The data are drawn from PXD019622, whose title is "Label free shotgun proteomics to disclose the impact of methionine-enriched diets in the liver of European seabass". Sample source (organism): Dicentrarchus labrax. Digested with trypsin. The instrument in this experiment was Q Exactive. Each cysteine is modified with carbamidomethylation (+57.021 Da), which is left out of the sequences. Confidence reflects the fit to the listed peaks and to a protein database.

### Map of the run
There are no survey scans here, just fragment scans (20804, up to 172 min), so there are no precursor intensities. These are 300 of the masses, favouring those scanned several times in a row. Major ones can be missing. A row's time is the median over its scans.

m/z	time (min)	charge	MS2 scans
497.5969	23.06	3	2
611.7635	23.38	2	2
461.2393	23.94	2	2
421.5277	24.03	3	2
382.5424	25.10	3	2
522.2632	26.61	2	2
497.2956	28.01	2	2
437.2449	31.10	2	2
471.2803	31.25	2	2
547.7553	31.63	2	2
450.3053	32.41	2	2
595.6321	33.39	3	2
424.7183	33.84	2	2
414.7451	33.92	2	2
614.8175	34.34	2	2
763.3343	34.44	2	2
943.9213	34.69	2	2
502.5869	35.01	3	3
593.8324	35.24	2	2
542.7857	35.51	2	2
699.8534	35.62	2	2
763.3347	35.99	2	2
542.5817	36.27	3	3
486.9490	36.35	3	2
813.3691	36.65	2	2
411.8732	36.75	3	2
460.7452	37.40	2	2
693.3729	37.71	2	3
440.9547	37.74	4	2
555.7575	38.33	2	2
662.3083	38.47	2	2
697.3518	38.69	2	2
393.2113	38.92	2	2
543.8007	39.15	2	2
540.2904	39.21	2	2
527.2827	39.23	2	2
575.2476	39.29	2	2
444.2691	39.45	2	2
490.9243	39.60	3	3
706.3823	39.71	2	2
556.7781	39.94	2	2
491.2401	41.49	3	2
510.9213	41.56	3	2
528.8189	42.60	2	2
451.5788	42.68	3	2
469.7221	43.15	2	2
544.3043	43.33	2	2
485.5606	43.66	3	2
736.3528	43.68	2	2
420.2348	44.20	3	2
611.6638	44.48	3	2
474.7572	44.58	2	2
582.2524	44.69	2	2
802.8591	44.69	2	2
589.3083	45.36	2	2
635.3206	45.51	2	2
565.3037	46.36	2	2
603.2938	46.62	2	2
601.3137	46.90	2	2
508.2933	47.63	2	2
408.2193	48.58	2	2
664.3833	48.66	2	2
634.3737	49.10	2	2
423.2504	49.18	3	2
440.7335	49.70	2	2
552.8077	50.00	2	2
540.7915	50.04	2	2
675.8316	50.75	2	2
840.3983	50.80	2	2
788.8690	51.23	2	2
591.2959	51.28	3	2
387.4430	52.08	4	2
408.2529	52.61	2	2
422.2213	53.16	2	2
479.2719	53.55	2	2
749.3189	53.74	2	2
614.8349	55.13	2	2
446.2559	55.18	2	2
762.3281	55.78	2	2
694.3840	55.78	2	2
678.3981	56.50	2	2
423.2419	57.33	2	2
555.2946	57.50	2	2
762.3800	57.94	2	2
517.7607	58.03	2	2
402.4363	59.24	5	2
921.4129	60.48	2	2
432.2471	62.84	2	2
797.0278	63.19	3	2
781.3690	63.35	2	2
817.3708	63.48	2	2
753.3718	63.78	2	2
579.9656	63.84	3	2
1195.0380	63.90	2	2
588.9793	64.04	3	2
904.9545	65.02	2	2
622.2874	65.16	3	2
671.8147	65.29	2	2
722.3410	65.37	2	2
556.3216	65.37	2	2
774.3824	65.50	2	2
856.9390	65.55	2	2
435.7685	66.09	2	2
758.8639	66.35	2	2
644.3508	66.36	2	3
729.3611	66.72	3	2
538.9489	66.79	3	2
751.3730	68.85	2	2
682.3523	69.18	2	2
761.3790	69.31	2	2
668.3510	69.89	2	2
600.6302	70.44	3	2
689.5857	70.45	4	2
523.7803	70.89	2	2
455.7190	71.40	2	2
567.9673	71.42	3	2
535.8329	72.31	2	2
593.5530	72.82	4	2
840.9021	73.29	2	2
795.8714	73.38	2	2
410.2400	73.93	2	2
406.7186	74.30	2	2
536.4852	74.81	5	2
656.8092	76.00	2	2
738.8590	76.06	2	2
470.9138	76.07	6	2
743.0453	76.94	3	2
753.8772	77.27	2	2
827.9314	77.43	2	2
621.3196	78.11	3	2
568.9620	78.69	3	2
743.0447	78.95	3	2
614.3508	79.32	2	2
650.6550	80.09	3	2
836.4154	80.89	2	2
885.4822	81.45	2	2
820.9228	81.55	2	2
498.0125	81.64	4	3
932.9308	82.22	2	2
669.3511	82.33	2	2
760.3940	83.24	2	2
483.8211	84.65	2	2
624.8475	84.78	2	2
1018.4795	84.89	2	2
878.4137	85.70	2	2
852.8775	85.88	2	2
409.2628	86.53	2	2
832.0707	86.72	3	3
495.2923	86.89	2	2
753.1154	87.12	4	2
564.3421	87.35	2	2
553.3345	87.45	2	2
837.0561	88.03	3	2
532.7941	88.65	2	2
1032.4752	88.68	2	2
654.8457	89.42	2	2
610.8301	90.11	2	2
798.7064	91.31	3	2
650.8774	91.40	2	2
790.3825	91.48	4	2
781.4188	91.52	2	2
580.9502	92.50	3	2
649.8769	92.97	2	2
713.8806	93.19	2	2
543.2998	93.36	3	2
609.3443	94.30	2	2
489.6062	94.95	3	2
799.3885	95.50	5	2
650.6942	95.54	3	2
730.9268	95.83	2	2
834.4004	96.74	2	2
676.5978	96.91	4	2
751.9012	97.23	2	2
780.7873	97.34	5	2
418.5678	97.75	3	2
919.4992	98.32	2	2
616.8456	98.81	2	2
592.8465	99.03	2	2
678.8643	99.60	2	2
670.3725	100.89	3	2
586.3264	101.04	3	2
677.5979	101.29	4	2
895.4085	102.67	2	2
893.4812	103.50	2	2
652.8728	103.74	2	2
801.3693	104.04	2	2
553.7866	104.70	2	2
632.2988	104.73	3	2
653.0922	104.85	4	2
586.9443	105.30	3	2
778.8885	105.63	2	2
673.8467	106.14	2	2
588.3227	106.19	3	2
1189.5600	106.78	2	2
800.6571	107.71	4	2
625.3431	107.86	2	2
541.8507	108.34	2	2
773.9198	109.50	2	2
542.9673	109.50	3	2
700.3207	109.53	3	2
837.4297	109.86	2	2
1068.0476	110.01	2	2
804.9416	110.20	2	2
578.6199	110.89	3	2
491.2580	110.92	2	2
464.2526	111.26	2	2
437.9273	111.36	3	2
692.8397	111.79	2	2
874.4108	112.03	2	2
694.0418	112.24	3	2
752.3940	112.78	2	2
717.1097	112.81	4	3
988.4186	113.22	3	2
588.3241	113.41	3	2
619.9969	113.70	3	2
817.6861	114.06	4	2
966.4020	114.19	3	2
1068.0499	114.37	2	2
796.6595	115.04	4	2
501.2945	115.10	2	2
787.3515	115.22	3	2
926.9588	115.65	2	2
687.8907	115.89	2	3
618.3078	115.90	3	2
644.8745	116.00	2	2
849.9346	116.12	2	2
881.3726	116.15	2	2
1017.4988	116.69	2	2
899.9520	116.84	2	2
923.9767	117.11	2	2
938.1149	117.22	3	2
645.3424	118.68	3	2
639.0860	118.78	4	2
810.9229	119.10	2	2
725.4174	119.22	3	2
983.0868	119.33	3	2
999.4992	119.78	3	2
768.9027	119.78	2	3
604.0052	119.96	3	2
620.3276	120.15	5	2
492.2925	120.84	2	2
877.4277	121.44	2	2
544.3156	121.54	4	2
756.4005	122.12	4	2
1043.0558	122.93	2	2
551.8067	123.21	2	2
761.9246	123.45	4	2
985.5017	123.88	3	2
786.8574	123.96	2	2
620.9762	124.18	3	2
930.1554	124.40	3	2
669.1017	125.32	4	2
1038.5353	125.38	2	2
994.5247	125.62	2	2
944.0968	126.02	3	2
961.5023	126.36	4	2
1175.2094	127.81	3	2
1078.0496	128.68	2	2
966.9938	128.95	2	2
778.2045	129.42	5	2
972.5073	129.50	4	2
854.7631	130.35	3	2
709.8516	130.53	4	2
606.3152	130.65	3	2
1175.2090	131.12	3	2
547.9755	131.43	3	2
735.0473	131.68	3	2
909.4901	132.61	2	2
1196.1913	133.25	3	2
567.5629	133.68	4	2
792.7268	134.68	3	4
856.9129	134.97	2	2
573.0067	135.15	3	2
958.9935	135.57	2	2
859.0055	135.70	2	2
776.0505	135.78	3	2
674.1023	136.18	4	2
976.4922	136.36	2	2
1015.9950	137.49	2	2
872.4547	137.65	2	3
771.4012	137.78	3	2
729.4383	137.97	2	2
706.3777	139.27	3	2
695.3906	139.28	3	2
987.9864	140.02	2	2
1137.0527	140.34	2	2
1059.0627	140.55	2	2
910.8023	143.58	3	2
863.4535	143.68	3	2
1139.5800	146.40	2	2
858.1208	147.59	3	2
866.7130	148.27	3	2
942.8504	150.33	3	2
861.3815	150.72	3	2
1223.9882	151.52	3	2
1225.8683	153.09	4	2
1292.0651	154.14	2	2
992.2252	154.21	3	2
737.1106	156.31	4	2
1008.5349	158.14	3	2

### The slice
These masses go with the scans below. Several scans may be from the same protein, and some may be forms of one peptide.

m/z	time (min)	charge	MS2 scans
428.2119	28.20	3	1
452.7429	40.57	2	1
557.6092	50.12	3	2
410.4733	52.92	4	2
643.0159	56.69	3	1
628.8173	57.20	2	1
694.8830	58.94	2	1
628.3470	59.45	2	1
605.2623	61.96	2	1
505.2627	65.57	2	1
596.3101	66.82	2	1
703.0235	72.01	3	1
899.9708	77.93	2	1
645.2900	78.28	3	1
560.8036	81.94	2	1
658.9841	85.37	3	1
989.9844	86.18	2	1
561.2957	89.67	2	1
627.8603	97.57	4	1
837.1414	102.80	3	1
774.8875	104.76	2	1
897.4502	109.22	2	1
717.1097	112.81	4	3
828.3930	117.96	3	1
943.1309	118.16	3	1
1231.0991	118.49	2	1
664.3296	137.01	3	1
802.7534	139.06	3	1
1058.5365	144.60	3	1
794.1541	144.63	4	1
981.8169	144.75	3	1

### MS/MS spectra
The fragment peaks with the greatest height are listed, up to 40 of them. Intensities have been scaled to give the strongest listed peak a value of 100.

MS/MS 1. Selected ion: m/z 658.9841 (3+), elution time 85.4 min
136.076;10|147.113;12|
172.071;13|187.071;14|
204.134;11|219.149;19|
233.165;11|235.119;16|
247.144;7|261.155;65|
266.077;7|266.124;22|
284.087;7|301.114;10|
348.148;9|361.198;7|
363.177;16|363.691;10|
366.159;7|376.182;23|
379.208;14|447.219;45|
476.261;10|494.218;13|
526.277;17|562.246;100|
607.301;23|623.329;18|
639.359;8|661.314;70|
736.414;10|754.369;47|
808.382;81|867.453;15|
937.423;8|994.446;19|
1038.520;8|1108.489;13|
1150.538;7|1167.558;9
Ions assigned: 147.113 (y1), 172.071 (NG internal), 187.071 (GE internal), 204.134 (y2), 219.149 (FV-CO internal), 235.119 (PH internal), 247.144 (FV internal), 261.155 (y3), 266.124 (HQ internal), 301.114 (NGE internal), 348.148 (b3-H2O), 363.177 (PHQ internal), 366.159 (b3), 376.182 (y4), 379.208 (HQL internal), 447.219 (y5), 476.261 (PHQL internal), 494.218 (b4), 526.277 (HQLF internal), 562.246 (y6), 607.301 (b5), 623.329 (PHQLF internal), 661.314 (y7), 736.414 (PHQLFI internal), 754.369 (b6), 808.382 (y8), 867.453 (b7), 937.423 (y9), 994.446 (y10), 1038.520 (b9), 1108.489 (y11), 1150.538 (b10-NH3), 1167.558 (b10)
Peptide call: MPHQLFINGEFVDADGGK
Certainty: 99%
From: 10-formyltetrahydrofolate dehydrogenase (aldh1l1, A0A8P4KKV0)

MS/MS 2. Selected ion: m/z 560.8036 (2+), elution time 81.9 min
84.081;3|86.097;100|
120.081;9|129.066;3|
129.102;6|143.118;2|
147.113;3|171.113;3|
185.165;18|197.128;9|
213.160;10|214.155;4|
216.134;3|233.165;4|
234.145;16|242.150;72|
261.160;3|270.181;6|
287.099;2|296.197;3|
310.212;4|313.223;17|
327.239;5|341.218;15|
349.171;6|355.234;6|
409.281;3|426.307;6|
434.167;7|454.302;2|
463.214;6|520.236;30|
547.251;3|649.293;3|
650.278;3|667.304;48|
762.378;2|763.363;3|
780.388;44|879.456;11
Ions assigned: 84.081 (immonium K-NH3), 86.097 (immonium L/I), 120.081 (immonium F), 129.066 (b2), 129.102 (y1-H2O), 143.118 (GL-CO internal), 147.113 (y1), 171.113 (GL internal), 185.165 (LV-CO internal), 213.160 (LV internal), 214.155 (a3), 216.134 (y2-H2O), 233.165 (LF-CO internal), 234.145 (y2), 242.150 (b3), 261.160 (LF internal), 270.181 (GLV internal), 287.099 (GND internal), 313.223 (a4), 341.218 (b4), 349.171 (y3), 426.307 (a5), 434.167 (FGND internal), 454.302 (b5), 463.214 (y4), 520.236 (y5), 649.293 (y6-H2O), 650.278 (y6-NH3), 667.304 (y6), 762.378 (y7-H2O), 763.363 (y7-NH3), 780.388 (y7), 879.456 (y8)
Peptide call: AGLVLFGNDSK
Certainty: 99%
From: 10-formyltetrahydrofolate dehydrogenase (aldh1l1, A0A8P4KKV0)

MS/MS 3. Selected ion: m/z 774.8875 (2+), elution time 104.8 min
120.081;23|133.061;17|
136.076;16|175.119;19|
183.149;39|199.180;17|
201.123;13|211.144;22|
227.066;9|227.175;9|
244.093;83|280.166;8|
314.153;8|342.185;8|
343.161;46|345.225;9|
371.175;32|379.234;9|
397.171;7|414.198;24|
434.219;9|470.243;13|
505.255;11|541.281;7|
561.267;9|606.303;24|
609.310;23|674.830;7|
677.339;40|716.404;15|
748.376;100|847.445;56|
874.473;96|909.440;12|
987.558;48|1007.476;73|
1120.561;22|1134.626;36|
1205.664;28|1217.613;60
Ions assigned: 175.119 (y1), 183.149 (PL-CO internal), 201.123 (b2), 211.144 (PL internal), 314.153 (b3-H2O), 342.185 (MPL internal), 371.175 (PLC internal), 434.219 (y3), 470.243 (PLCV internal), 505.255 (y4), 541.281 (PLCVA internal), 606.303 (y5), 609.310 (y11++), 674.830 (y12++), 677.339 (y6), 748.376 (y7), 847.445 (y8), 1007.476 (y9), 1120.561 (y10), 1217.613 (y11)
Peptide call: LSMPLCVAATAMQR
Certainty: 99%
From: (S)-2-hydroxy-acid oxidase (hao1, A0A8C4EIC0)

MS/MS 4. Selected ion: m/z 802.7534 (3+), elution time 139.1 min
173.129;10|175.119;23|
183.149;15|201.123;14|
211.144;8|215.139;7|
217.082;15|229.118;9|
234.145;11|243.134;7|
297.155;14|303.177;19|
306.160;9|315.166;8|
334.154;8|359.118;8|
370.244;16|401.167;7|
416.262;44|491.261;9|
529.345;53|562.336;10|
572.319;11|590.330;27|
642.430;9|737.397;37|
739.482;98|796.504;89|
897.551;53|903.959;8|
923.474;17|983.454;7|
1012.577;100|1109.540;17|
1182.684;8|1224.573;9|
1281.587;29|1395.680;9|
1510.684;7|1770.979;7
Ions assigned: 173.129 (TV-CO internal), 175.119 (y1), 183.149 (PI-CO internal), 201.123 (TV internal), 211.144 (PI internal), 217.082 (DT internal), 229.118 (LD internal), 303.177 (y2), 306.160 (FW-CO internal), 334.154 (FW internal), 359.118 (ADDG internal), 370.244 (y6++), 401.167 (DDGL internal), 416.262 (y3), 491.261 (b5), 529.345 (y4), 562.336 (a6), 572.319 (b6-H2O), 590.330 (b6), 642.430 (y5), 737.397 (b7), 739.482 (y6), 796.504 (y7), 897.551 (y8), 923.474 (b8), 1012.577 (y9), 1109.540 (b10), 1182.684 (y11), 1224.573 (b11), 1281.587 (b12)
Peptide call: KGGFTVFWADDGLDTGPILLQR
Certainty: 99%
From: 10-formyltetrahydrofolate dehydrogenase (aldh1l1, A0A8P4KKV0)

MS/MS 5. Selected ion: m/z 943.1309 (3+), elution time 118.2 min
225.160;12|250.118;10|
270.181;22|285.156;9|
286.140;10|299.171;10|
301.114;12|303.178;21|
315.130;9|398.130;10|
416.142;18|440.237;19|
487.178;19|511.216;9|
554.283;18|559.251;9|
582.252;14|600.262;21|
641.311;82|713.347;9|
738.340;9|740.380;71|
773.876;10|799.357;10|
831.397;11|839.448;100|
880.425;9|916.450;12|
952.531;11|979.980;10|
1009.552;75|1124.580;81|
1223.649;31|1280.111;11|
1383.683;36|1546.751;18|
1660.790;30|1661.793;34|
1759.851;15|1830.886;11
Ions assigned: 270.181 (b3), 285.156 (AVN internal), 286.140 (LN[+0.9840]G internal), 299.171 (QAV internal), 301.114 (N[+0.9840]GQ internal), 303.178 (y3), 315.130 (QDA internal), 416.142 (N[+0.9840]GQD internal), 440.237 (y4), 554.283 (y5), 641.311 (y6), 738.340 (b8-H2O), 740.380 (y7), 773.876 (y14++), 839.448 (y8), 880.425 (y16++), 952.531 (y9), 979.980 (y18++), 1009.552 (y10), 1124.580 (y11), 1223.649 (y12), 1383.683 (y13), 1546.751 (y14), 1660.790 (y15), 1661.793 (y15 13C), 1759.851 (y16), 1830.886 (y17)
Peptide call: GVLN[+0.9840]GQDAIQAVNYCVDGIVVSNHGAR
Certainty: 95%
From: (S)-2-hydroxy-acid oxidase (hao1, A0A8C4EIC0)

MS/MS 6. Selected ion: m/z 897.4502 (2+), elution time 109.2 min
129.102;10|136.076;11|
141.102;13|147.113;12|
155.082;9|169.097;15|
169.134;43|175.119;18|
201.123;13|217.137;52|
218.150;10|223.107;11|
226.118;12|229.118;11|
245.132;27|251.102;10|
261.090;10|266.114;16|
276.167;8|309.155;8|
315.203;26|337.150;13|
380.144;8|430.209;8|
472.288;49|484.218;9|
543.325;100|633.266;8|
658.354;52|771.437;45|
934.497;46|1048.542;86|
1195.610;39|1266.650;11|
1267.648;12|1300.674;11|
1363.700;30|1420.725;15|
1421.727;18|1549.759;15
Ions assigned: 136.076 (immonium Y), 141.102 (PA-CO internal), 155.082 (GP internal), 169.097 (PA internal), 175.119 (y1), 201.123 (VT internal), 217.137 (a2), 226.118 (GPA internal), 229.118 (LD internal), 245.132 (b2), 261.090 (ME internal), 276.167 (y2), 430.209 (PAFN internal), 472.288 (y4), 543.325 (y5), 658.354 (y6), 771.437 (y7), 934.497 (y8), 1048.542 (y9), 1195.610 (y10), 1266.650 (y11), 1267.648 (y11 13C), 1363.700 (y12), 1420.725 (y13), 1421.727 (y13 13C), 1549.759 (y14)
Peptide call: IMEGPAFNYLDAPVTR
Certainty: 99%
From: Pyruvate dehydrogenase E1 component subunit beta (pdhb, A0A8P4KJZ4)

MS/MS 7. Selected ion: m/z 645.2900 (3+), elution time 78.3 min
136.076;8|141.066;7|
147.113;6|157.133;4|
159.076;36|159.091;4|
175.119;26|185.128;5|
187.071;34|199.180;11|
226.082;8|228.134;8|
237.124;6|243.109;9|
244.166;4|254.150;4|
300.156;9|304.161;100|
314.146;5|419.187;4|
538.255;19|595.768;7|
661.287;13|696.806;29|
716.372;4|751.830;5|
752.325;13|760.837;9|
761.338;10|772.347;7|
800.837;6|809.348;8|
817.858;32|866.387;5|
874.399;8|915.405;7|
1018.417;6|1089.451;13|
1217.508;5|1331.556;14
Ions assigned: 157.133 (AL-CO internal), 159.076 (a2), 175.119 (y1), 185.128 (AL internal), 187.071 (b2), 228.134 (LN internal), 243.109 (NQ internal), 300.156 (b3), 304.161 (y2), 314.146 (NQA internal), 419.187 (y3), 538.255 (y8++), 595.768 (y9++), 661.287 (y10++), 696.806 (y11++), 751.830 (y12-H2O++), 752.325 (y12-NH3++), 760.837 (y12++), 761.338 (y12++ 13C), 809.348 (y13-NH3++), 817.858 (y13++), 874.399 (y14++)
Peptide call: DALNQAMDEELERDER
Certainty: 99%
From: Pyruvate dehydrogenase E1 component subunit beta (pdhb, A0A8P4KJZ4)

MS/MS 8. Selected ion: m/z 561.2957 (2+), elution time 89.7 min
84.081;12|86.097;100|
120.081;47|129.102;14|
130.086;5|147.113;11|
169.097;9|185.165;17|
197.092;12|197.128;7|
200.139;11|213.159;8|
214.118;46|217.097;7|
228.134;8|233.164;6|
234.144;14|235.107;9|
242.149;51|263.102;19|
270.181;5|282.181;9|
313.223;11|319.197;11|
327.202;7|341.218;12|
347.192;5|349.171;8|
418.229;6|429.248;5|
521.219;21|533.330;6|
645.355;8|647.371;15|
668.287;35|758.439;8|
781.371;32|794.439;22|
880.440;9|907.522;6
Relative to scan 2, the neutral mass is about 0.98 Da heavier. Shared peaks include that scan's b3, b4, y1, y2 and y3. Moved by the same mass: scan 2's y5 to 521.219, y6 to 668.287, y7 to 781.371, y8 to 880.440.
Ions assigned: 84.081 (immonium K-NH3), 86.097 (immonium L/I), 120.081 (immonium F), 129.102 (y1-H2O), 130.086 (y1-NH3), 147.113 (y1), 185.165 (LV-CO internal), 213.159 (LV internal), 234.144 (y2), 242.149 (b3), 270.181 (GLV internal), 313.223 (a4), 341.218 (b4), 349.171 (y3), 521.219 (y5), 668.287 (y6), 781.371 (y7), 880.440 (y8)
Peptide call: AGLVLFGN[+0.9840]DSK
Certainty: 98%
From: 10-formyltetrahydrofolate dehydrogenase (aldh1l1, A0A8P4KKV0)

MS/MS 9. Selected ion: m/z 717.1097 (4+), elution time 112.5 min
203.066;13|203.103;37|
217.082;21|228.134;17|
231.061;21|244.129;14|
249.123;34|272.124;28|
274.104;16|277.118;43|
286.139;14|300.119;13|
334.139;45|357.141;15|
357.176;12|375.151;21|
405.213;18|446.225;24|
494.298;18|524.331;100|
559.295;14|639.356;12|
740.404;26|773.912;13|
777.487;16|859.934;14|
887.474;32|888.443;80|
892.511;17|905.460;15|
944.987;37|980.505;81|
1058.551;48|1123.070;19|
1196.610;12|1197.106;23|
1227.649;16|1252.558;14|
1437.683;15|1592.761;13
Ions assigned: 203.103 (b2), 217.082 (TD internal), 228.134 (GVA internal), 244.129 (GSV internal), 249.123 (FT internal), 272.124 (DGV internal), 274.104 (TDG internal), 277.118 (FE internal), 286.139 (EGV internal), 300.119 (b3-H2O), 334.139 (FEG internal), 357.141 (b4-H2O), 357.176 (EGVA internal), 375.151 (b4), 524.331 (y4), 639.356 (y5), 740.404 (y6), 773.912 (y13++), 859.934 (y15++), 887.474 (y7), 888.443 (y16++), 944.987 (y17++), 980.505 (y18++), 1058.551 (y20++), 1123.070 (y21++), 1196.610 (y22++), 1197.106 (y22++ 13C), 1227.649 (y11)
Peptide call: TTDGVFEGVAIGGDRYPGSVFTDHVLR
Certainty: 99%
From: ATP-citrate synthase (A0A8C4HXR0)

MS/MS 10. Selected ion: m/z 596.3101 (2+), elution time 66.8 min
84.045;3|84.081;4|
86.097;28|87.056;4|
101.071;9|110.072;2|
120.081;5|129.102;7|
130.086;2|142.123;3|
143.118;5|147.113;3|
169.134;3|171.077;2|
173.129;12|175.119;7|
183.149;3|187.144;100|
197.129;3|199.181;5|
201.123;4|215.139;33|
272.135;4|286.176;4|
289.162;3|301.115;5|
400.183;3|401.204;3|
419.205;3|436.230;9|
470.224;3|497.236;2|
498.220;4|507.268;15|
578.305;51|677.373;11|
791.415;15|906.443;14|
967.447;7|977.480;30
Ions assigned: 86.097 (immonium L/I), 87.056 (immonium N), 120.081 (immonium F), 175.119 (y1), 187.144 (a2), 197.129 (b2-H2O), 215.139 (b2), 272.135 (y2-NH3), 286.176 (b3), 289.162 (y2), 301.115 (ADN internal), 400.183 (ADNV internal), 401.204 (b4), 419.205 (y3-NH3), 436.230 (y3), 497.236 (b5-H2O), 498.220 (b5-NH3), 507.268 (y4), 578.305 (y5), 677.373 (y6), 791.415 (y7), 906.443 (y8), 977.480 (y9)
Peptide call: TLADNVAAFNR
Certainty: 99%
From: (S)-2-hydroxy-acid oxidase (hao1, A0A8C4EIC0)

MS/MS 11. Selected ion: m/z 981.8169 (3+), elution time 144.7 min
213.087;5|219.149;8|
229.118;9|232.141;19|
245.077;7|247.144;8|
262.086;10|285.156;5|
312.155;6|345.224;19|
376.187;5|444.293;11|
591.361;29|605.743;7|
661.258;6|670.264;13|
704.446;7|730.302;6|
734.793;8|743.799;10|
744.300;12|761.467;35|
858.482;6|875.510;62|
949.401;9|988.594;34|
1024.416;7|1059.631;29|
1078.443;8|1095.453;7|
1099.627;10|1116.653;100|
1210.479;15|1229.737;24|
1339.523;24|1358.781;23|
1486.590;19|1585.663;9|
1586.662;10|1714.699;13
Ions assigned: 219.149 (FV-CO internal), 229.118 (VE internal), 232.141 (y2), 245.077 (DE internal), 247.144 (FV internal), 262.086 (b2), 285.156 (LNG internal), 345.224 (y3), 376.187 (EFV internal), 444.293 (y4), 591.361 (y5), 605.743 (b11++), 661.258 (b12-H2O++), 670.264 (b12++), 704.446 (y6), 734.793 (b13-H2O++), 743.799 (b13++), 744.300 (b13++ 13C), 761.467 (y7), 858.482 (y8-NH3), 875.510 (y8), 988.594 (y9), 1024.416 (b9), 1059.631 (y10), 1095.453 (b10), 1099.627 (y11-NH3), 1116.653 (y11), 1210.479 (b11), 1229.737 (y12), 1339.523 (b12), 1358.781 (y13), 1486.590 (b13), 1585.663 (b14), 1586.662 (b14 13C), 1714.699 (b15)
Peptide call: TCGGFTRDEADEFVEIGALNGIFVLGR
Certainty: 99%
From: ATP-citrate synthase (A0A8C4HXR0)

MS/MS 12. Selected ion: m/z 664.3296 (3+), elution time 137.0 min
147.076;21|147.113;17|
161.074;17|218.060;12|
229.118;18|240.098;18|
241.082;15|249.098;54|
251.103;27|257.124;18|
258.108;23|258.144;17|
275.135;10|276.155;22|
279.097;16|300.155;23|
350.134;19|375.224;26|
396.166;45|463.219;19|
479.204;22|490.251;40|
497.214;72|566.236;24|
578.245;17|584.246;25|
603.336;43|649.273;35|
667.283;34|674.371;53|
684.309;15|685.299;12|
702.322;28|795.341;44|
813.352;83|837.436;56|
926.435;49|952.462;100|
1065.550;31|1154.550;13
Ions assigned: 147.113 (y1), 229.118 (LD internal), 249.098 (b2), 251.103 (DY-CO internal), 258.144 (y2-H2O), 276.155 (y2), 279.097 (DY internal), 300.155 (ALD internal), 350.134 (DYA internal), 375.224 (y3), 396.166 (b3), 463.219 (LDYA internal), 479.204 (b4-H2O), 490.251 (y4), 497.214 (b4), 566.236 (b5-H2O), 584.246 (b5), 603.336 (y5), 667.283 (b6-H2O), 674.371 (y6), 685.299 (b6), 795.341 (b7-H2O), 813.352 (b7), 837.436 (y7), 926.435 (b8), 952.462 (y8), 1065.550 (y9), 1154.550 (b10)
Peptide call: [-17.0265]-QHFTSTQLLDYALDVEK
Certainty: 99%
From: ATP-citrate synthase (A0A8C4HXR0)

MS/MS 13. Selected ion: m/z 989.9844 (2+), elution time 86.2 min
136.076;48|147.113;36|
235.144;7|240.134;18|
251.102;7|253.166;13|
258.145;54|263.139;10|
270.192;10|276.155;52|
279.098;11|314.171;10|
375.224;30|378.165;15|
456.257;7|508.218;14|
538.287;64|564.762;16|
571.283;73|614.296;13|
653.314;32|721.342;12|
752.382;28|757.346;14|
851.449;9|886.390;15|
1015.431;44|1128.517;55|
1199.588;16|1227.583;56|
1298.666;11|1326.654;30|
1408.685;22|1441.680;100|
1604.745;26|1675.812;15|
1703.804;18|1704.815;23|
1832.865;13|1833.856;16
Ions assigned: 136.076 (immonium Y), 147.113 (y1), 235.144 (YV-CO internal), 251.102 (DY-CO internal), 253.166 (b2-NH3), 258.145 (y2-H2O), 263.139 (YV internal), 270.192 (b2), 276.155 (y2), 279.098 (DY internal), 314.171 (VVD internal), 375.224 (y3), 378.165 (VDY internal), 456.257 (b4), 508.218 (b9++), 538.287 (y4), 564.762 (b10++), 571.283 (b5), 614.296 (b11++), 653.314 (y5), 721.342 (b13++), 752.382 (y6), 757.346 (b7), 851.449 (y7), 886.390 (b8), 1015.431 (b9), 1128.517 (b10), 1199.588 (a11), 1227.583 (b11), 1298.666 (a12), 1326.654 (b12), 1408.685 (y12), 1441.680 (b13), 1604.745 (b14), 1675.812 (a15), 1703.804 (b15), 1704.815 (b15 13C), 1832.865 (b16), 1833.856 (b16 13C)
Peptide call: LRGEDGEEELVVDYVEK
Certainty: 99%
From: 10-formyltetrahydrofolate dehydrogenase (aldh1l1, A0A8P4KKV0)

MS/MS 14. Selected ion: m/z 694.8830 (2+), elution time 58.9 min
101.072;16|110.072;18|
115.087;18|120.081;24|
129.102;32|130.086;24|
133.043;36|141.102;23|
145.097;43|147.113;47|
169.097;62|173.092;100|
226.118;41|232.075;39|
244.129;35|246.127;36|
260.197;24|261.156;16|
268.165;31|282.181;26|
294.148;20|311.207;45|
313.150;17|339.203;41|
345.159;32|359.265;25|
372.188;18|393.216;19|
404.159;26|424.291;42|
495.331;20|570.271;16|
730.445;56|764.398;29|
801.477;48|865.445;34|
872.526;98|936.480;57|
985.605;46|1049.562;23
Ions assigned: 129.102 (y1-H2O), 130.086 (y1-NH3), 133.043 (immonium C(cam)), 145.097 (a2), 147.113 (y1), 173.092 (b2), 226.118 (b3-H2O), 232.075 (AC internal), 244.129 (b3), 260.197 (y2), 345.159 (ACL internal), 359.265 (y3), 372.188 (GNTV internal), 404.159 (b4), 570.271 (b6-H2O), 730.445 (y7), 801.477 (y8), 872.526 (y9), 985.605 (y10)
Peptide call: TAACLAAGNTVVLK
Certainty: 99%
From: 10-formyltetrahydrofolate dehydrogenase (aldh1l1, A0A8P4KKV0)

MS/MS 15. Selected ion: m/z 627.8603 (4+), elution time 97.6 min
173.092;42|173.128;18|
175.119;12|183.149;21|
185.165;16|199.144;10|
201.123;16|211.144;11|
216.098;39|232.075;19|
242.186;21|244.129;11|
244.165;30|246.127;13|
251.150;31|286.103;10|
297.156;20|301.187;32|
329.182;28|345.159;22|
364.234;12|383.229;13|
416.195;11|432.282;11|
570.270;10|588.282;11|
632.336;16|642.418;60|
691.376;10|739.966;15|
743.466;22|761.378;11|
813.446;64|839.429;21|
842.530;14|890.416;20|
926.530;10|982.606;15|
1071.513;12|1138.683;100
Ions assigned: 173.092 (b2), 242.186 (y2-H2O), 244.129 (b3), 297.156 (PAQ internal), 329.182 (QVT internal), 345.159 (ACL internal), 383.229 (PLTA internal), 416.195 (AACL internal), 432.282 (y4), 570.270 (b6-H2O), 588.282 (b6), 642.418 (y6), 739.966 (y14++), 743.466 (y7), 842.530 (y8), 1138.683 (y11)
Peptide call: TAACLAAGNTVVLKPAQVTPLTALK
Certainty: 90%
From: 10-formyltetrahydrofolate dehydrogenase (aldh1l1, A0A8P4KKV0)

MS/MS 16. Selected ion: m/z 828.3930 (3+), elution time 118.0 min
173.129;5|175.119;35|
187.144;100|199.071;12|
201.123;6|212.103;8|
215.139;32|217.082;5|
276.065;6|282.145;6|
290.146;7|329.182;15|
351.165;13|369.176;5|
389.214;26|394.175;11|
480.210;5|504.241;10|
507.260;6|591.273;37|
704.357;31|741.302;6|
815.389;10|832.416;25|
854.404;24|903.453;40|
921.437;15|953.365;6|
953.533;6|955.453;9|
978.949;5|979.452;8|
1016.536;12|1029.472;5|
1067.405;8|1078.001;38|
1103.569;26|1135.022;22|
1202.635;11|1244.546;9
Ions assigned: 173.129 (SL-CO internal), 175.119 (y1), 187.144 (a2), 201.123 (SL internal), 212.103 (NP internal), 215.139 (b2), 276.065 (CD internal), 290.146 (y2), 329.182 (b3), 389.214 (y3), 504.241 (y4), 591.273 (y5), 704.357 (y6), 815.389 (y7-NH3), 832.416 (y7), 903.453 (y8), 978.949 (y18++), 979.452 (y18++ 13C), 1016.536 (y9), 1029.472 (y19++), 1078.001 (y20++), 1103.569 (y10), 1135.022 (y21++), 1202.635 (y11)
Peptide call: TINPTDGTAICDVSLAQISDVDR + a sodium ion in place of a proton (+21.982 Da) (site open)
Certainty: 90%
From: 10-formyltetrahydrofolate dehydrogenase (aldh1l1, A0A8P4KKV0)

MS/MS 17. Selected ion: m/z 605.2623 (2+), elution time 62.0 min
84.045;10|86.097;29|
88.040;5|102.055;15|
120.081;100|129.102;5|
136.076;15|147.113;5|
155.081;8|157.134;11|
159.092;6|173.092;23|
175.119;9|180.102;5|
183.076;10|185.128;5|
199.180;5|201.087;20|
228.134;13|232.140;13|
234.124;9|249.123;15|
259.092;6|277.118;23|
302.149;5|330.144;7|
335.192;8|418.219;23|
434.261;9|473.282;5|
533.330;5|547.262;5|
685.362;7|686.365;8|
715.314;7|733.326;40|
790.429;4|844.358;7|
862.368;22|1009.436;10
Ions assigned: 84.045 (immonium E-H2O), 102.055 (a1), 120.081 (immonium F), 159.092 (immonium W), 173.092 (a2), 175.119 (y1), 183.076 (b2-H2O), 201.087 (b2), 232.140 (y2), 249.123 (FE-CO internal), 259.092 (EE internal), 277.118 (FE internal), 330.144 (b3-H2O), 418.219 (y3), 547.262 (y4), 715.314 (y6-H2O), 733.326 (y6), 844.358 (y7-H2O), 862.368 (y7), 1009.436 (y8)
Peptide call: EAFEEGEWGR
Certainty: 99%
From: 10-formyltetrahydrofolate dehydrogenase (aldh1l1, A0A8P4KKV0)

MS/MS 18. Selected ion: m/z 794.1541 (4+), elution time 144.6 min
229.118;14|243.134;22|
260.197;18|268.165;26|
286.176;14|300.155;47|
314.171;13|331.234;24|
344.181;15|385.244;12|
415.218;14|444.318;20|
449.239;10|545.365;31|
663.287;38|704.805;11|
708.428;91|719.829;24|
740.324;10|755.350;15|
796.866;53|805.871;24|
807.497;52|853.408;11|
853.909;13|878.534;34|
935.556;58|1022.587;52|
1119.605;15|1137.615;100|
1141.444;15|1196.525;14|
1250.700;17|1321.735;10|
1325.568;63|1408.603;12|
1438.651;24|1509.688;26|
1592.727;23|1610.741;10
Ions assigned: 229.118 (DL internal), 243.134 (EL internal), 260.197 (y2), 268.165 (LAT-H2O internal), 286.176 (LAT internal), 300.155 (b3), 314.171 (ELA internal), 331.234 (y3), 344.181 (TIE internal), 415.218 (ELAT internal), 444.318 (y4), 449.239 (YTLA internal), 545.365 (y5), 663.287 (b11++), 708.428 (y6), 719.829 (b12++), 755.350 (b13++), 796.866 (b14-H2O++), 805.871 (b14++), 807.497 (y7), 853.408 (b15-H2O++), 853.909 (b15-H2O++ 13C), 878.534 (y8), 935.556 (y9), 1022.587 (y10), 1119.605 (y11-H2O), 1137.615 (y11), 1196.525 (b10), 1250.700 (y12), 1321.735 (y13), 1325.568 (b11), 1438.651 (b12), 1509.688 (b13), 1592.727 (b14-H2O), 1610.741 (b14)
Peptide call: LADLMEEHQEELATIEAIDSGAVYTLALK
Certainty: 99%
From: 10-formyltetrahydrofolate dehydrogenase (aldh1l1, A0A8P4KKV0)

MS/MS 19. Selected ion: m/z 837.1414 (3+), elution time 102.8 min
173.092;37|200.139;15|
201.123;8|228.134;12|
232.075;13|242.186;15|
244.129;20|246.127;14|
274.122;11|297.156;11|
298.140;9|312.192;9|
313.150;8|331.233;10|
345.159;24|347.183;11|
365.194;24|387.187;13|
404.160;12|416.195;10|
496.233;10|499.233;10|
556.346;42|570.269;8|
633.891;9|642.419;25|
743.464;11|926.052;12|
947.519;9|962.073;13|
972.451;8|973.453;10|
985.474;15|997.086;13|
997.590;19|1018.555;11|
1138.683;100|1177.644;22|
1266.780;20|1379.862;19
Against scan 15, this peptide measures about 0.99 Da heavier. Recurring here: that scan's b2, b3, y6, y7 and y11.
Ions assigned: 173.092 (b2), 200.139 (QV-CO internal), 201.123 (TV internal), 228.134 (QV internal), 232.075 (AC internal), 242.186 (y2-H2O), 244.129 (b3), 246.127 (CL-CO internal), 274.122 (CL internal), 297.156 (PAQ internal), 312.192 (TPL internal), 331.233 (y3), 345.159 (ACL internal), 404.160 (b4), 416.195 (AACL internal), 499.233 (b5-H2O), 570.269 (b6-H2O), 633.891 (y12++), 642.419 (y6), 743.464 (y7), 926.052 (y18++), 997.086 (y20++), 997.590 (y20++ 13C), 1138.683 (y11), 1266.780 (y12), 1379.862 (y13)
Peptide call: TAACLAAGN[+0.9840]TVVLKPAQVTPLTALK
Certainty: 85%
Close rivals: anything else (prob. 15%)
From: 10-formyltetrahydrofolate dehydrogenase (aldh1l1, A0A8P4KKV0)

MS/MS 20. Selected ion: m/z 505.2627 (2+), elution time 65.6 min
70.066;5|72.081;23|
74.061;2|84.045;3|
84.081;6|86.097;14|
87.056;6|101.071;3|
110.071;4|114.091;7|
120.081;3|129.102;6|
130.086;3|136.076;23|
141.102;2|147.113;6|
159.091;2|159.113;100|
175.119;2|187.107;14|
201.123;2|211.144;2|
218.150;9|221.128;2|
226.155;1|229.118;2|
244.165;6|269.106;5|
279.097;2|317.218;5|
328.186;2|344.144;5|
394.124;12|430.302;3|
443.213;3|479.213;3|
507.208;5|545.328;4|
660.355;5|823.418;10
Ions assigned: 72.081 (immonium V), 84.081 (immonium K-NH3), 86.097 (immonium L/I), 129.102 (y1-H2O), 130.086 (y1-NH3), 136.076 (immonium Y), 147.113 (y1), 159.113 (a2), 187.107 (b2), 201.123 (y2-NH3), 218.150 (y2), 229.118 (DL internal), 279.097 (YD internal), 317.218 (y3), 328.186 (DLV internal), 344.144 (DDL internal), 394.124 (YDD internal), 430.302 (y4), 443.213 (DDLV internal), 507.208 (YDDL internal), 545.328 (y5), 660.355 (y6), 823.418 (y7)
Peptide call: SVYDDLVAK
Certainty: 99%
From: ATP-citrate synthase (A0A8C4HXR0)

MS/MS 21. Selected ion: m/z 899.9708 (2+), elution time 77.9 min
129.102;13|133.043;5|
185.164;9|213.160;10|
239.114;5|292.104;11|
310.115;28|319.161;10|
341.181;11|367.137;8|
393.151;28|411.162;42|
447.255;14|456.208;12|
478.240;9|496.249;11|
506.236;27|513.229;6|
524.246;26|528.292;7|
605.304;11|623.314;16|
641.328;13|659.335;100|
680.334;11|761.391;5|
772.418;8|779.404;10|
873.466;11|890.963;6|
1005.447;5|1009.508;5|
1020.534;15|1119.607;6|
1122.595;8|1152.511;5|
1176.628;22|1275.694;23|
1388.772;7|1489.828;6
Ions assigned: 129.102 (y1-H2O), 185.164 (IV-CO internal), 213.160 (IV internal), 239.114 (HT internal), 292.104 (b3-H2O), 310.115 (b3), 319.161 (y3), 341.181 (PDK internal), 393.151 (b4-H2O), 411.162 (b4), 447.255 (y4), 456.208 (PDKD internal), 496.249 (a5), 506.236 (b5-H2O), 513.229 (PDKDG internal), 524.246 (b5), 605.304 (b6-H2O), 623.314 (b6), 641.328 (y6-H2O), 659.335 (y6), 680.334 (b7), 761.391 (b8-H2O), 772.418 (y7), 779.404 (b8), 873.466 (y8), 890.963 (precursor-H2O++), 1009.508 (b10-H2O), 1020.534 (y9), 1119.607 (y10), 1122.595 (b11-H2O), 1176.628 (y11), 1275.694 (y12), 1388.772 (y13), 1489.828 (y14)
Peptide call: DGHTIVGVFTIPDKDGK
Certainty: 99%
From: 10-formyltetrahydrofolate dehydrogenase (aldh1l1, A0A8P4KKV0)

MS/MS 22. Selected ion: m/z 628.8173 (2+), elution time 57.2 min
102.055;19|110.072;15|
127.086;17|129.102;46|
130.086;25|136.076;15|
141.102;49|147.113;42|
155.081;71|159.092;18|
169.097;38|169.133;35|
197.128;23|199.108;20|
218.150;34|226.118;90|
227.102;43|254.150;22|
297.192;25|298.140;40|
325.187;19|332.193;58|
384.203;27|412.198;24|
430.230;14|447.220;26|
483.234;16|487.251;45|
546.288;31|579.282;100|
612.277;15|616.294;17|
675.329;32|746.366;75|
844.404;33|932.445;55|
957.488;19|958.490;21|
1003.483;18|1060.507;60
Ions assigned: 102.055 (immonium E), 127.086 (PG-CO internal), 129.102 (y1-H2O), 130.086 (y1-NH3), 147.113 (y1), 155.081 (PG internal), 159.092 (immonium W), 169.133 (a2), 197.128 (b2), 226.118 (PGA internal), 254.150 (b3), 297.192 (a4), 325.187 (b4), 332.193 (y3), 412.198 (PGAW internal), 447.220 (y4), 483.234 (PGAWA internal), 546.288 (y5), 579.282 (y11++), 612.277 (PGAWAE internal), 675.329 (y6), 746.366 (y7), 932.445 (y8), 1003.483 (y9), 1060.507 (y10)
Peptide call: VPGAWAEVDGQK
Certainty: 99%
From: 10-formyltetrahydrofolate dehydrogenase (aldh1l1, A0A8P4KKV0)

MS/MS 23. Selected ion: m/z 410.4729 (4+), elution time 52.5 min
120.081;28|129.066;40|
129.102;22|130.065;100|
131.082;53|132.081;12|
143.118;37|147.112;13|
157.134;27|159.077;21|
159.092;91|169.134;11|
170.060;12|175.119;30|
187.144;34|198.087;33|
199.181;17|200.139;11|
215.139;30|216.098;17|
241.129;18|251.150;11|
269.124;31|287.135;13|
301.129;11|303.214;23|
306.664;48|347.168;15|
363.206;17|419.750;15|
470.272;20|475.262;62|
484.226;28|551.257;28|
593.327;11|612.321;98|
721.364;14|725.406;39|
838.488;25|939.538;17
Ions assigned: 129.066 (b2), 129.102 (y1-H2O), 131.082 (AS-CO internal), 147.112 (y1), 159.077 (AS internal), 159.092 (y4+++), 187.144 (TL-CO internal), 198.087 (b3-H2O), 215.139 (TL internal), 216.098 (b3), 251.150 (IH internal), 269.124 (b4-H2O), 287.135 (b4), 301.129 (NW internal), 303.214 (y2), 306.664 (y5++), 363.206 (y6++), 419.750 (y7++), 470.272 (y8++), 475.262 (y4), 612.321 (y5), 725.406 (y6), 838.488 (y7), 939.538 (y8)
Peptide call: GASAINWTLIHGDRK
Certainty: 99%
From: 10-formyltetrahydrofolate dehydrogenase (aldh1l1, A0A8P4KKV0)

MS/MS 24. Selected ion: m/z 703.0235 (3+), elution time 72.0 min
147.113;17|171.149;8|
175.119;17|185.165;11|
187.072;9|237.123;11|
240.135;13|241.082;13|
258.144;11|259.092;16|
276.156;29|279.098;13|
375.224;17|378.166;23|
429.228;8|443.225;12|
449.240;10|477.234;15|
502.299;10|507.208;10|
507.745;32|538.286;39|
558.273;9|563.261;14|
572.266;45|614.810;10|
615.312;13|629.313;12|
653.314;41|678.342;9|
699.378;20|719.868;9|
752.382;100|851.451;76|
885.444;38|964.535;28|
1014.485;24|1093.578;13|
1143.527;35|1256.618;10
Against scan 13, this peptide measures about 128.09 Da heavier. Shared peaks include that scan's y1, y2, y3, y4, y5, y6 and y7. Shifted by that mass, divided by the ion's charge: scan 13's b5 to 699.378 (b6 here), b7 to 885.444 (b8 here), b8 to 1014.485 (b9 here), b9 to 1143.527 (b10 here), b9++ to 572.266 (b10++ here).
Ions assigned: 147.113 (y1), 187.072 (GE internal), 241.082 (EE-H2O internal), 258.144 (y2-H2O), 259.092 (EE internal), 276.156 (y2), 279.098 (DY internal), 375.224 (y3), 378.166 (VDY internal), 443.225 (b8++), 477.234 (VVDY internal), 507.208 (DYVE internal), 507.745 (b9++), 538.286 (y4), 563.261 (b10-H2O++), 572.266 (b10++), 653.314 (y5), 678.342 (b12++), 699.378 (b6), 752.382 (y6), 851.451 (y7), 885.444 (b8), 964.535 (y8), 1014.485 (b9), 1093.578 (y9), 1143.527 (b10), 1256.618 (b11)
Peptide call: KLRGEDGEEELVVDYVEK
Certainty: 99%
From: 10-formyltetrahydrofolate dehydrogenase (aldh1l1, A0A8P4KKV0)

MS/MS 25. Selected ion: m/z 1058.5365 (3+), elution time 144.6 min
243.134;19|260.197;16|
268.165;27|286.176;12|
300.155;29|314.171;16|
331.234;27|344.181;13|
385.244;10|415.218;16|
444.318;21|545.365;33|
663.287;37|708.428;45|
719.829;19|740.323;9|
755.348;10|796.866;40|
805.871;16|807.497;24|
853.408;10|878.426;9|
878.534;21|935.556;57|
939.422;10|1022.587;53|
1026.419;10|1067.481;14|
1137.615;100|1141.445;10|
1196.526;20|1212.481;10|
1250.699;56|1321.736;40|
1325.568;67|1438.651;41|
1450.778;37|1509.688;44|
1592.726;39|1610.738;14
The same neutral mass as scan 18, in a different charge state and at about the same time. Recurring here: that scan's y6, y7, y8, y9, y10, y11, y12 and y13.
Ions assigned: 243.134 (EL internal), 260.197 (y2), 268.165 (LAT-H2O internal), 286.176 (LAT internal), 300.155 (b3), 314.171 (ELA internal), 331.234 (y3), 344.181 (TIE internal), 415.218 (ELAT internal), 444.318 (y4), 545.365 (y5), 663.287 (b11++), 708.428 (y6), 719.829 (b12++), 755.348 (b13++), 796.866 (b14-H2O++), 805.871 (b14++), 807.497 (y7), 853.408 (b15-H2O++), 878.534 (y8), 935.556 (y9), 939.422 (b8), 1022.587 (y10), 1067.481 (b9), 1137.615 (y11), 1196.526 (b10), 1250.699 (y12), 1321.736 (y13), 1325.568 (b11), 1438.651 (b12), 1450.778 (y14), 1509.688 (b13), 1592.726 (b14-H2O), 1610.738 (b14)
Peptide call: LADLMEEHQEELATIEAIDSGAVYTLALK
Certainty: 99%
From: 10-formyltetrahydrofolate dehydrogenase (aldh1l1, A0A8P4KKV0)

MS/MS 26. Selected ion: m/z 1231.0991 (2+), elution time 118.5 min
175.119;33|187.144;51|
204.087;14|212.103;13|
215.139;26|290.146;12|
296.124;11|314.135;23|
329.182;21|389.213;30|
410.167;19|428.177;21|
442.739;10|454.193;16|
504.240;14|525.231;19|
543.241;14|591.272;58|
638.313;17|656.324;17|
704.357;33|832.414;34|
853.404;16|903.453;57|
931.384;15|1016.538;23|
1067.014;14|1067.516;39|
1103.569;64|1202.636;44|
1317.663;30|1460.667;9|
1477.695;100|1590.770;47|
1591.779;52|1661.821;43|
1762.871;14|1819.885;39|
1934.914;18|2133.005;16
Compared with scan 16, this peptide measures about 21.97 Da lighter. Recurring here: scan 16's y4, y5, y6, y7, y8, y9, y10 and y11. Moved by the same mass, divided by the ion's charge: that scan's y20++ to 1067.014.
Ions assigned: 175.119 (y1), 187.144 (a2), 212.103 (NP internal), 215.139 (b2), 290.146 (y2), 296.124 (PTD-H2O internal), 314.135 (PTD internal), 329.182 (b3), 389.213 (y3), 428.177 (NPTD internal), 504.240 (y4), 543.241 (PTDGTA internal), 591.272 (y5), 704.357 (y6), 832.414 (y7), 853.404 (b9-H2O), 903.453 (y8), 1016.538 (y9), 1067.014 (y20++), 1103.569 (y10), 1202.636 (y11), 1317.663 (y12), 1460.667 (y13-NH3), 1477.695 (y13), 1590.770 (y14), 1591.779 (y14 13C), 1661.821 (y15), 1762.871 (y16), 1819.885 (y17), 1934.914 (y18), 2133.005 (y20)
Peptide call: TINPTDGTAICDVSLAQISDVDR
Certainty: 99%
From: 10-formyltetrahydrofolate dehydrogenase (aldh1l1, A0A8P4KKV0)

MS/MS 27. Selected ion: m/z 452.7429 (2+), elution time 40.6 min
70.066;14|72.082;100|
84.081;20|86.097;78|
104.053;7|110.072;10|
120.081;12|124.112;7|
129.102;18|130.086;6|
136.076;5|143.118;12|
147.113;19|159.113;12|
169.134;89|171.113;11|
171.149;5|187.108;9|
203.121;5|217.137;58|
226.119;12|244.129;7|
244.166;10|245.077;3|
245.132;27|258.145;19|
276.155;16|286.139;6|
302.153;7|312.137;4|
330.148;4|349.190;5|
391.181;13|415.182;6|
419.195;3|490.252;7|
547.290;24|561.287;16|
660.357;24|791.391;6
Ions assigned: 72.082 (immonium V), 84.081 (immonium K-NH3), 86.097 (immonium L/I), 104.053 (immonium M), 129.102 (y1-H2O), 130.086 (y1-NH3), 143.118 (VA-CO internal), 147.113 (y1), 171.113 (VA internal), 217.137 (a2), 245.077 (DE internal), 245.132 (b2), 258.145 (y2-H2O), 276.155 (y2), 286.139 (AVD internal), 302.153 (MVA internal), 391.181 (y3), 415.182 (AVDE internal), 490.252 (y4), 561.287 (y5), 660.357 (y6), 791.391 (y7)
Peptide call: LMVAVDEK
Certainty: 99%
From: a variant or close relative of ATP-citrate synthase (A0A8C4HXR0)

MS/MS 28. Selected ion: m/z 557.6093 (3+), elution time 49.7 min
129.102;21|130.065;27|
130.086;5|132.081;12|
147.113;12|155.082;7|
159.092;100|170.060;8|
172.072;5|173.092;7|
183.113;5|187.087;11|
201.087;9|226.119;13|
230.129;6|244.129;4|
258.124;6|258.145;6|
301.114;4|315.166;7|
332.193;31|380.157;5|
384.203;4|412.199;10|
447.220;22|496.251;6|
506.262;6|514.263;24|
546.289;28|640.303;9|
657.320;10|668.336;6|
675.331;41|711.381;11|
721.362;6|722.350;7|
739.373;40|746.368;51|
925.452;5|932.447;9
Against scan 22, the neutral mass is about 414.19 Da heavier. The peaks in common include scan 22's y1, y3, y4, y5, y6, y7 and y8. Moved by the same mass: that scan's b3 to 668.336 (b7 here), b4 to 739.373 (b8 here).
Ions assigned: 129.102 (y1-H2O), 130.086 (y1-NH3), 147.113 (y1), 155.082 (PG internal), 159.092 (immonium W), 172.072 (b2), 173.092 (AE-CO internal), 201.087 (AE internal), 226.119 (PGA internal), 230.129 (AW-CO internal), 244.129 (DK internal), 258.124 (AW internal), 258.145 (y2-NH3), 301.114 (DGQ internal), 315.166 (y3-NH3), 332.193 (y3), 412.199 (PGAW internal), 447.220 (y4), 496.251 (b5-H2O), 514.263 (b5), 546.289 (y5), 657.320 (y6-H2O), 668.336 (b7), 675.331 (y6), 711.381 (a8), 721.362 (b8-H2O), 722.350 (b8-NH3), 739.373 (b8), 746.368 (y7), 925.452 (b9), 932.447 (y8)
Peptide call: GNDKVPGAWAEVDGQK
Certainty: 99%
From: 10-formyltetrahydrofolate dehydrogenase (aldh1l1, A0A8P4KKV0)

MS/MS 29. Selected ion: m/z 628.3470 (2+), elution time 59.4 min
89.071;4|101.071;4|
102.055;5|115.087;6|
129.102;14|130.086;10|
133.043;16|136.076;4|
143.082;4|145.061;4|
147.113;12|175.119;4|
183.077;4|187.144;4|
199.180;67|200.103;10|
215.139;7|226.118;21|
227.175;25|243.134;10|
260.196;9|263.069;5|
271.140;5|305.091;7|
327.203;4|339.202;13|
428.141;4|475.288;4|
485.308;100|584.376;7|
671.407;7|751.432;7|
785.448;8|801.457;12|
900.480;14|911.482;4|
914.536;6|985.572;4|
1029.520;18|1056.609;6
Ions assigned: 101.071 (immonium Q), 102.055 (immonium E), 129.102 (y1-H2O), 130.086 (y1-NH3), 147.113 (y1), 199.180 (a2), 215.139 (LE-CO internal), 226.118 (PQ internal), 227.175 (b2), 243.134 (LE internal), 260.196 (y2), 327.203 (y6-H2O++), 339.202 (PQI internal), 485.308 (y4), 584.376 (y5), 671.407 (y6), 785.448 (y7), 900.480 (y8), 1029.520 (y9)
Peptide call: ILEDNSVPQIK
Certainty: 99%
From: Pyruvate dehydrogenase E1 component subunit beta (pdhb, A0A8P4KJZ4)

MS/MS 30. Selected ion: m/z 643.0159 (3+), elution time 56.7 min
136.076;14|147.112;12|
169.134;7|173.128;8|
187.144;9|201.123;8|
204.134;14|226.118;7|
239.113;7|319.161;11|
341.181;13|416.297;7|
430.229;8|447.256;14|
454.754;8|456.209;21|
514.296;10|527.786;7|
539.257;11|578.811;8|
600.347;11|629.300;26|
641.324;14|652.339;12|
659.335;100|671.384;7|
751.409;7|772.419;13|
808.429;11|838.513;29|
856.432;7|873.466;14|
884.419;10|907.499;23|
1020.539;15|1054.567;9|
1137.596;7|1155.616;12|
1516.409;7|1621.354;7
Against scan 21, this peptide measures about 128.10 Da heavier. Recurring here: that scan's y3, y4, y6, y7, y8 and y9. Shifted by that mass: that scan's b4 to 539.257 (b5 here), b5 to 652.339 (b6 here), b6 to 751.409 (b7 here), b7 to 808.429 (b8 here), b8 to 907.499 (b9 here).
Ions assigned: 147.112 (y1), 204.134 (y2), 226.118 (b2-H2O), 239.113 (HT internal), 319.161 (y3), 341.181 (PDK internal), 430.229 (y4-NH3), 447.256 (y4), 456.209 (PDKD internal), 527.786 (b10++), 539.257 (b5), 641.324 (y6-H2O), 652.339 (b6), 659.335 (y6), 751.409 (b7), 772.419 (y7), 808.429 (b8), 856.432 (y8-NH3), 873.466 (y8), 907.499 (b9), 1020.539 (y9), 1054.567 (b10), 1137.596 (b11-H2O), 1155.616 (b11)
Peptide call: KDGHTIVGVFTIPDKDGK
Certainty: 99%
From: 10-formyltetrahydrofolate dehydrogenase (aldh1l1, A0A8P4KKV0)

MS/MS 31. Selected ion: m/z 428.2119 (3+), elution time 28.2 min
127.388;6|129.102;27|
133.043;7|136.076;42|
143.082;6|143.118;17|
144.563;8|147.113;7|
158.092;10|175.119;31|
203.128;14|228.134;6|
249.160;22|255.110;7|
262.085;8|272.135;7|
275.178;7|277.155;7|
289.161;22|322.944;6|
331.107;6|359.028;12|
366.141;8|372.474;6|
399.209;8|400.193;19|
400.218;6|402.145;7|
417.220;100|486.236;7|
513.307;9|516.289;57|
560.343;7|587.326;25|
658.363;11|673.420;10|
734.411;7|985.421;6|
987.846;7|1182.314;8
Ions assigned: 133.043 (immonium C(cam)), 136.076 (immonium Y), 143.082 (AA internal), 158.092 (y1-NH3), 175.119 (y1), 228.134 (VQ internal), 249.160 (a2), 262.085 (CT internal), 272.135 (y2-NH3), 277.155 (b2), 289.161 (y2), 399.209 (y3-H2O), 400.193 (y3-NH3), 417.220 (y3), 516.289 (y4), 587.326 (y5), 658.363 (y6)
Peptide call: YICTSAAVQNR
Certainty: 99%
From: ATP-citrate synthase (A0A8C4HXR0)

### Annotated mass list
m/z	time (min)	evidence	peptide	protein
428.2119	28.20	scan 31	YICTSAAVQNR	ATP-citrate synthase (A0A8C4HXR0)
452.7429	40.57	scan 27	LMVAVDEK	a variant or close relative of ATP-citrate synthase (A0A8C4HXR0)
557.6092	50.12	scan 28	GNDKVPGAWAEVDGQK	aldh1l1
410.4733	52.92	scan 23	GASAINWTLIHGDRK	aldh1l1
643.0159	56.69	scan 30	KDGHTIVGVFTIPDKDGK	aldh1l1
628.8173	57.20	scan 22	VPGAWAEVDGQK	aldh1l1
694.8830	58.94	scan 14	TAACLAAGNTVVLK	aldh1l1
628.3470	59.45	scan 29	ILEDNSVPQIK	pdhb
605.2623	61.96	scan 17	EAFEEGEWGR	aldh1l1
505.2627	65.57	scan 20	SVYDDLVAK	ATP-citrate synthase (A0A8C4HXR0)
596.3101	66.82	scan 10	TLADNVAAFNR	hao1
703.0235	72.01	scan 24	KLRGEDGEEELVVDYVEK	aldh1l1
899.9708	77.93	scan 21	DGHTIVGVFTIPDKDGK	aldh1l1
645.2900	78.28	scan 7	DALNQAMDEELERDER	pdhb
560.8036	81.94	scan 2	AGLVLFGNDSK	aldh1l1
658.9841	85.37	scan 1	MPHQLFINGEFVDADGGK	aldh1l1
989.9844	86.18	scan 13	LRGEDGEEELVVDYVEK	aldh1l1
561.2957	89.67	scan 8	AGLVLFGN[+0.9840]DSK	aldh1l1
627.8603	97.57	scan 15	TAACLAAGNTVVLKPAQVTPLTALK	aldh1l1
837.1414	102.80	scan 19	TAACLAAGN[+0.9840]TVVLKPAQVTPLTALK	aldh1l1
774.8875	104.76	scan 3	LSMPLCVAATAMQR	hao1
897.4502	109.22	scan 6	IMEGPAFNYLDAPVTR	pdhb
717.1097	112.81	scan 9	TTDGVFEGVAIGGDRYPGSVFTDHVLR	ATP-citrate synthase (A0A8C4HXR0)
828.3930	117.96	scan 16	TINPTDGTAICDVSLAQISDVDR and a sodium ion in place of a proton (+21.982 Da), position not fixed by the fragments	aldh1l1
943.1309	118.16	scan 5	GVLN[+0.9840]GQDAIQAVNYCVDGIVVSNHGAR	hao1
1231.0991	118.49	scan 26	TINPTDGTAICDVSLAQISDVDR	aldh1l1
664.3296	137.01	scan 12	[-17.0265]-QHFTSTQLLDYALDVEK	ATP-citrate synthase (A0A8C4HXR0)
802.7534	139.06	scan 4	KGGFTVFWADDGLDTGPILLQR	aldh1l1
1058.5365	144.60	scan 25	LADLMEEHQEELATIEAIDSGAVYTLALK	aldh1l1
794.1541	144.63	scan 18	LADLMEEHQEELATIEAIDSGAVYTLALK	aldh1l1
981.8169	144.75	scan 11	TCGGFTRDEADEFVEIGALNGIFVLGR	ATP-citrate synthase (A0A8C4HXR0)

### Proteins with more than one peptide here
- Scans 1, 2, 4, 8, 13, 14, 15, 16, 17, 18, 19, 21, 22, 23, 24, 25, 26, 28 and 30: 15 peptides of 10-formyltetrahydrofolate dehydrogenase (aldh1l1, A0A8P4KKV0). These scans cover residues 21-38, 115-150, 226-241, 274-284, 393-410, 419-436, 440-462, 469-478, 491-519 and 583-607 of its 901 residues.
- Scans 3, 5 and 10: 3 peptides of (S)-2-hydroxy-acid oxidase (hao1, A0A8C4EIC0). These scans cover residues 36-46, 71-84 and 240-266 of its 372 residues.
- Scans 6, 7 and 29: 3 peptides of Pyruvate dehydrogenase E1 component subunit beta (pdhb, A0A8P4KJZ4). These scans cover residues 38-53, 310-325 and 338-348 of its 360 residues.
- Scans 9, 11, 12, 20, 27 and 31: 6 peptides of ATP-citrate synthase (A0A8C4HXR0) or of its close relatives.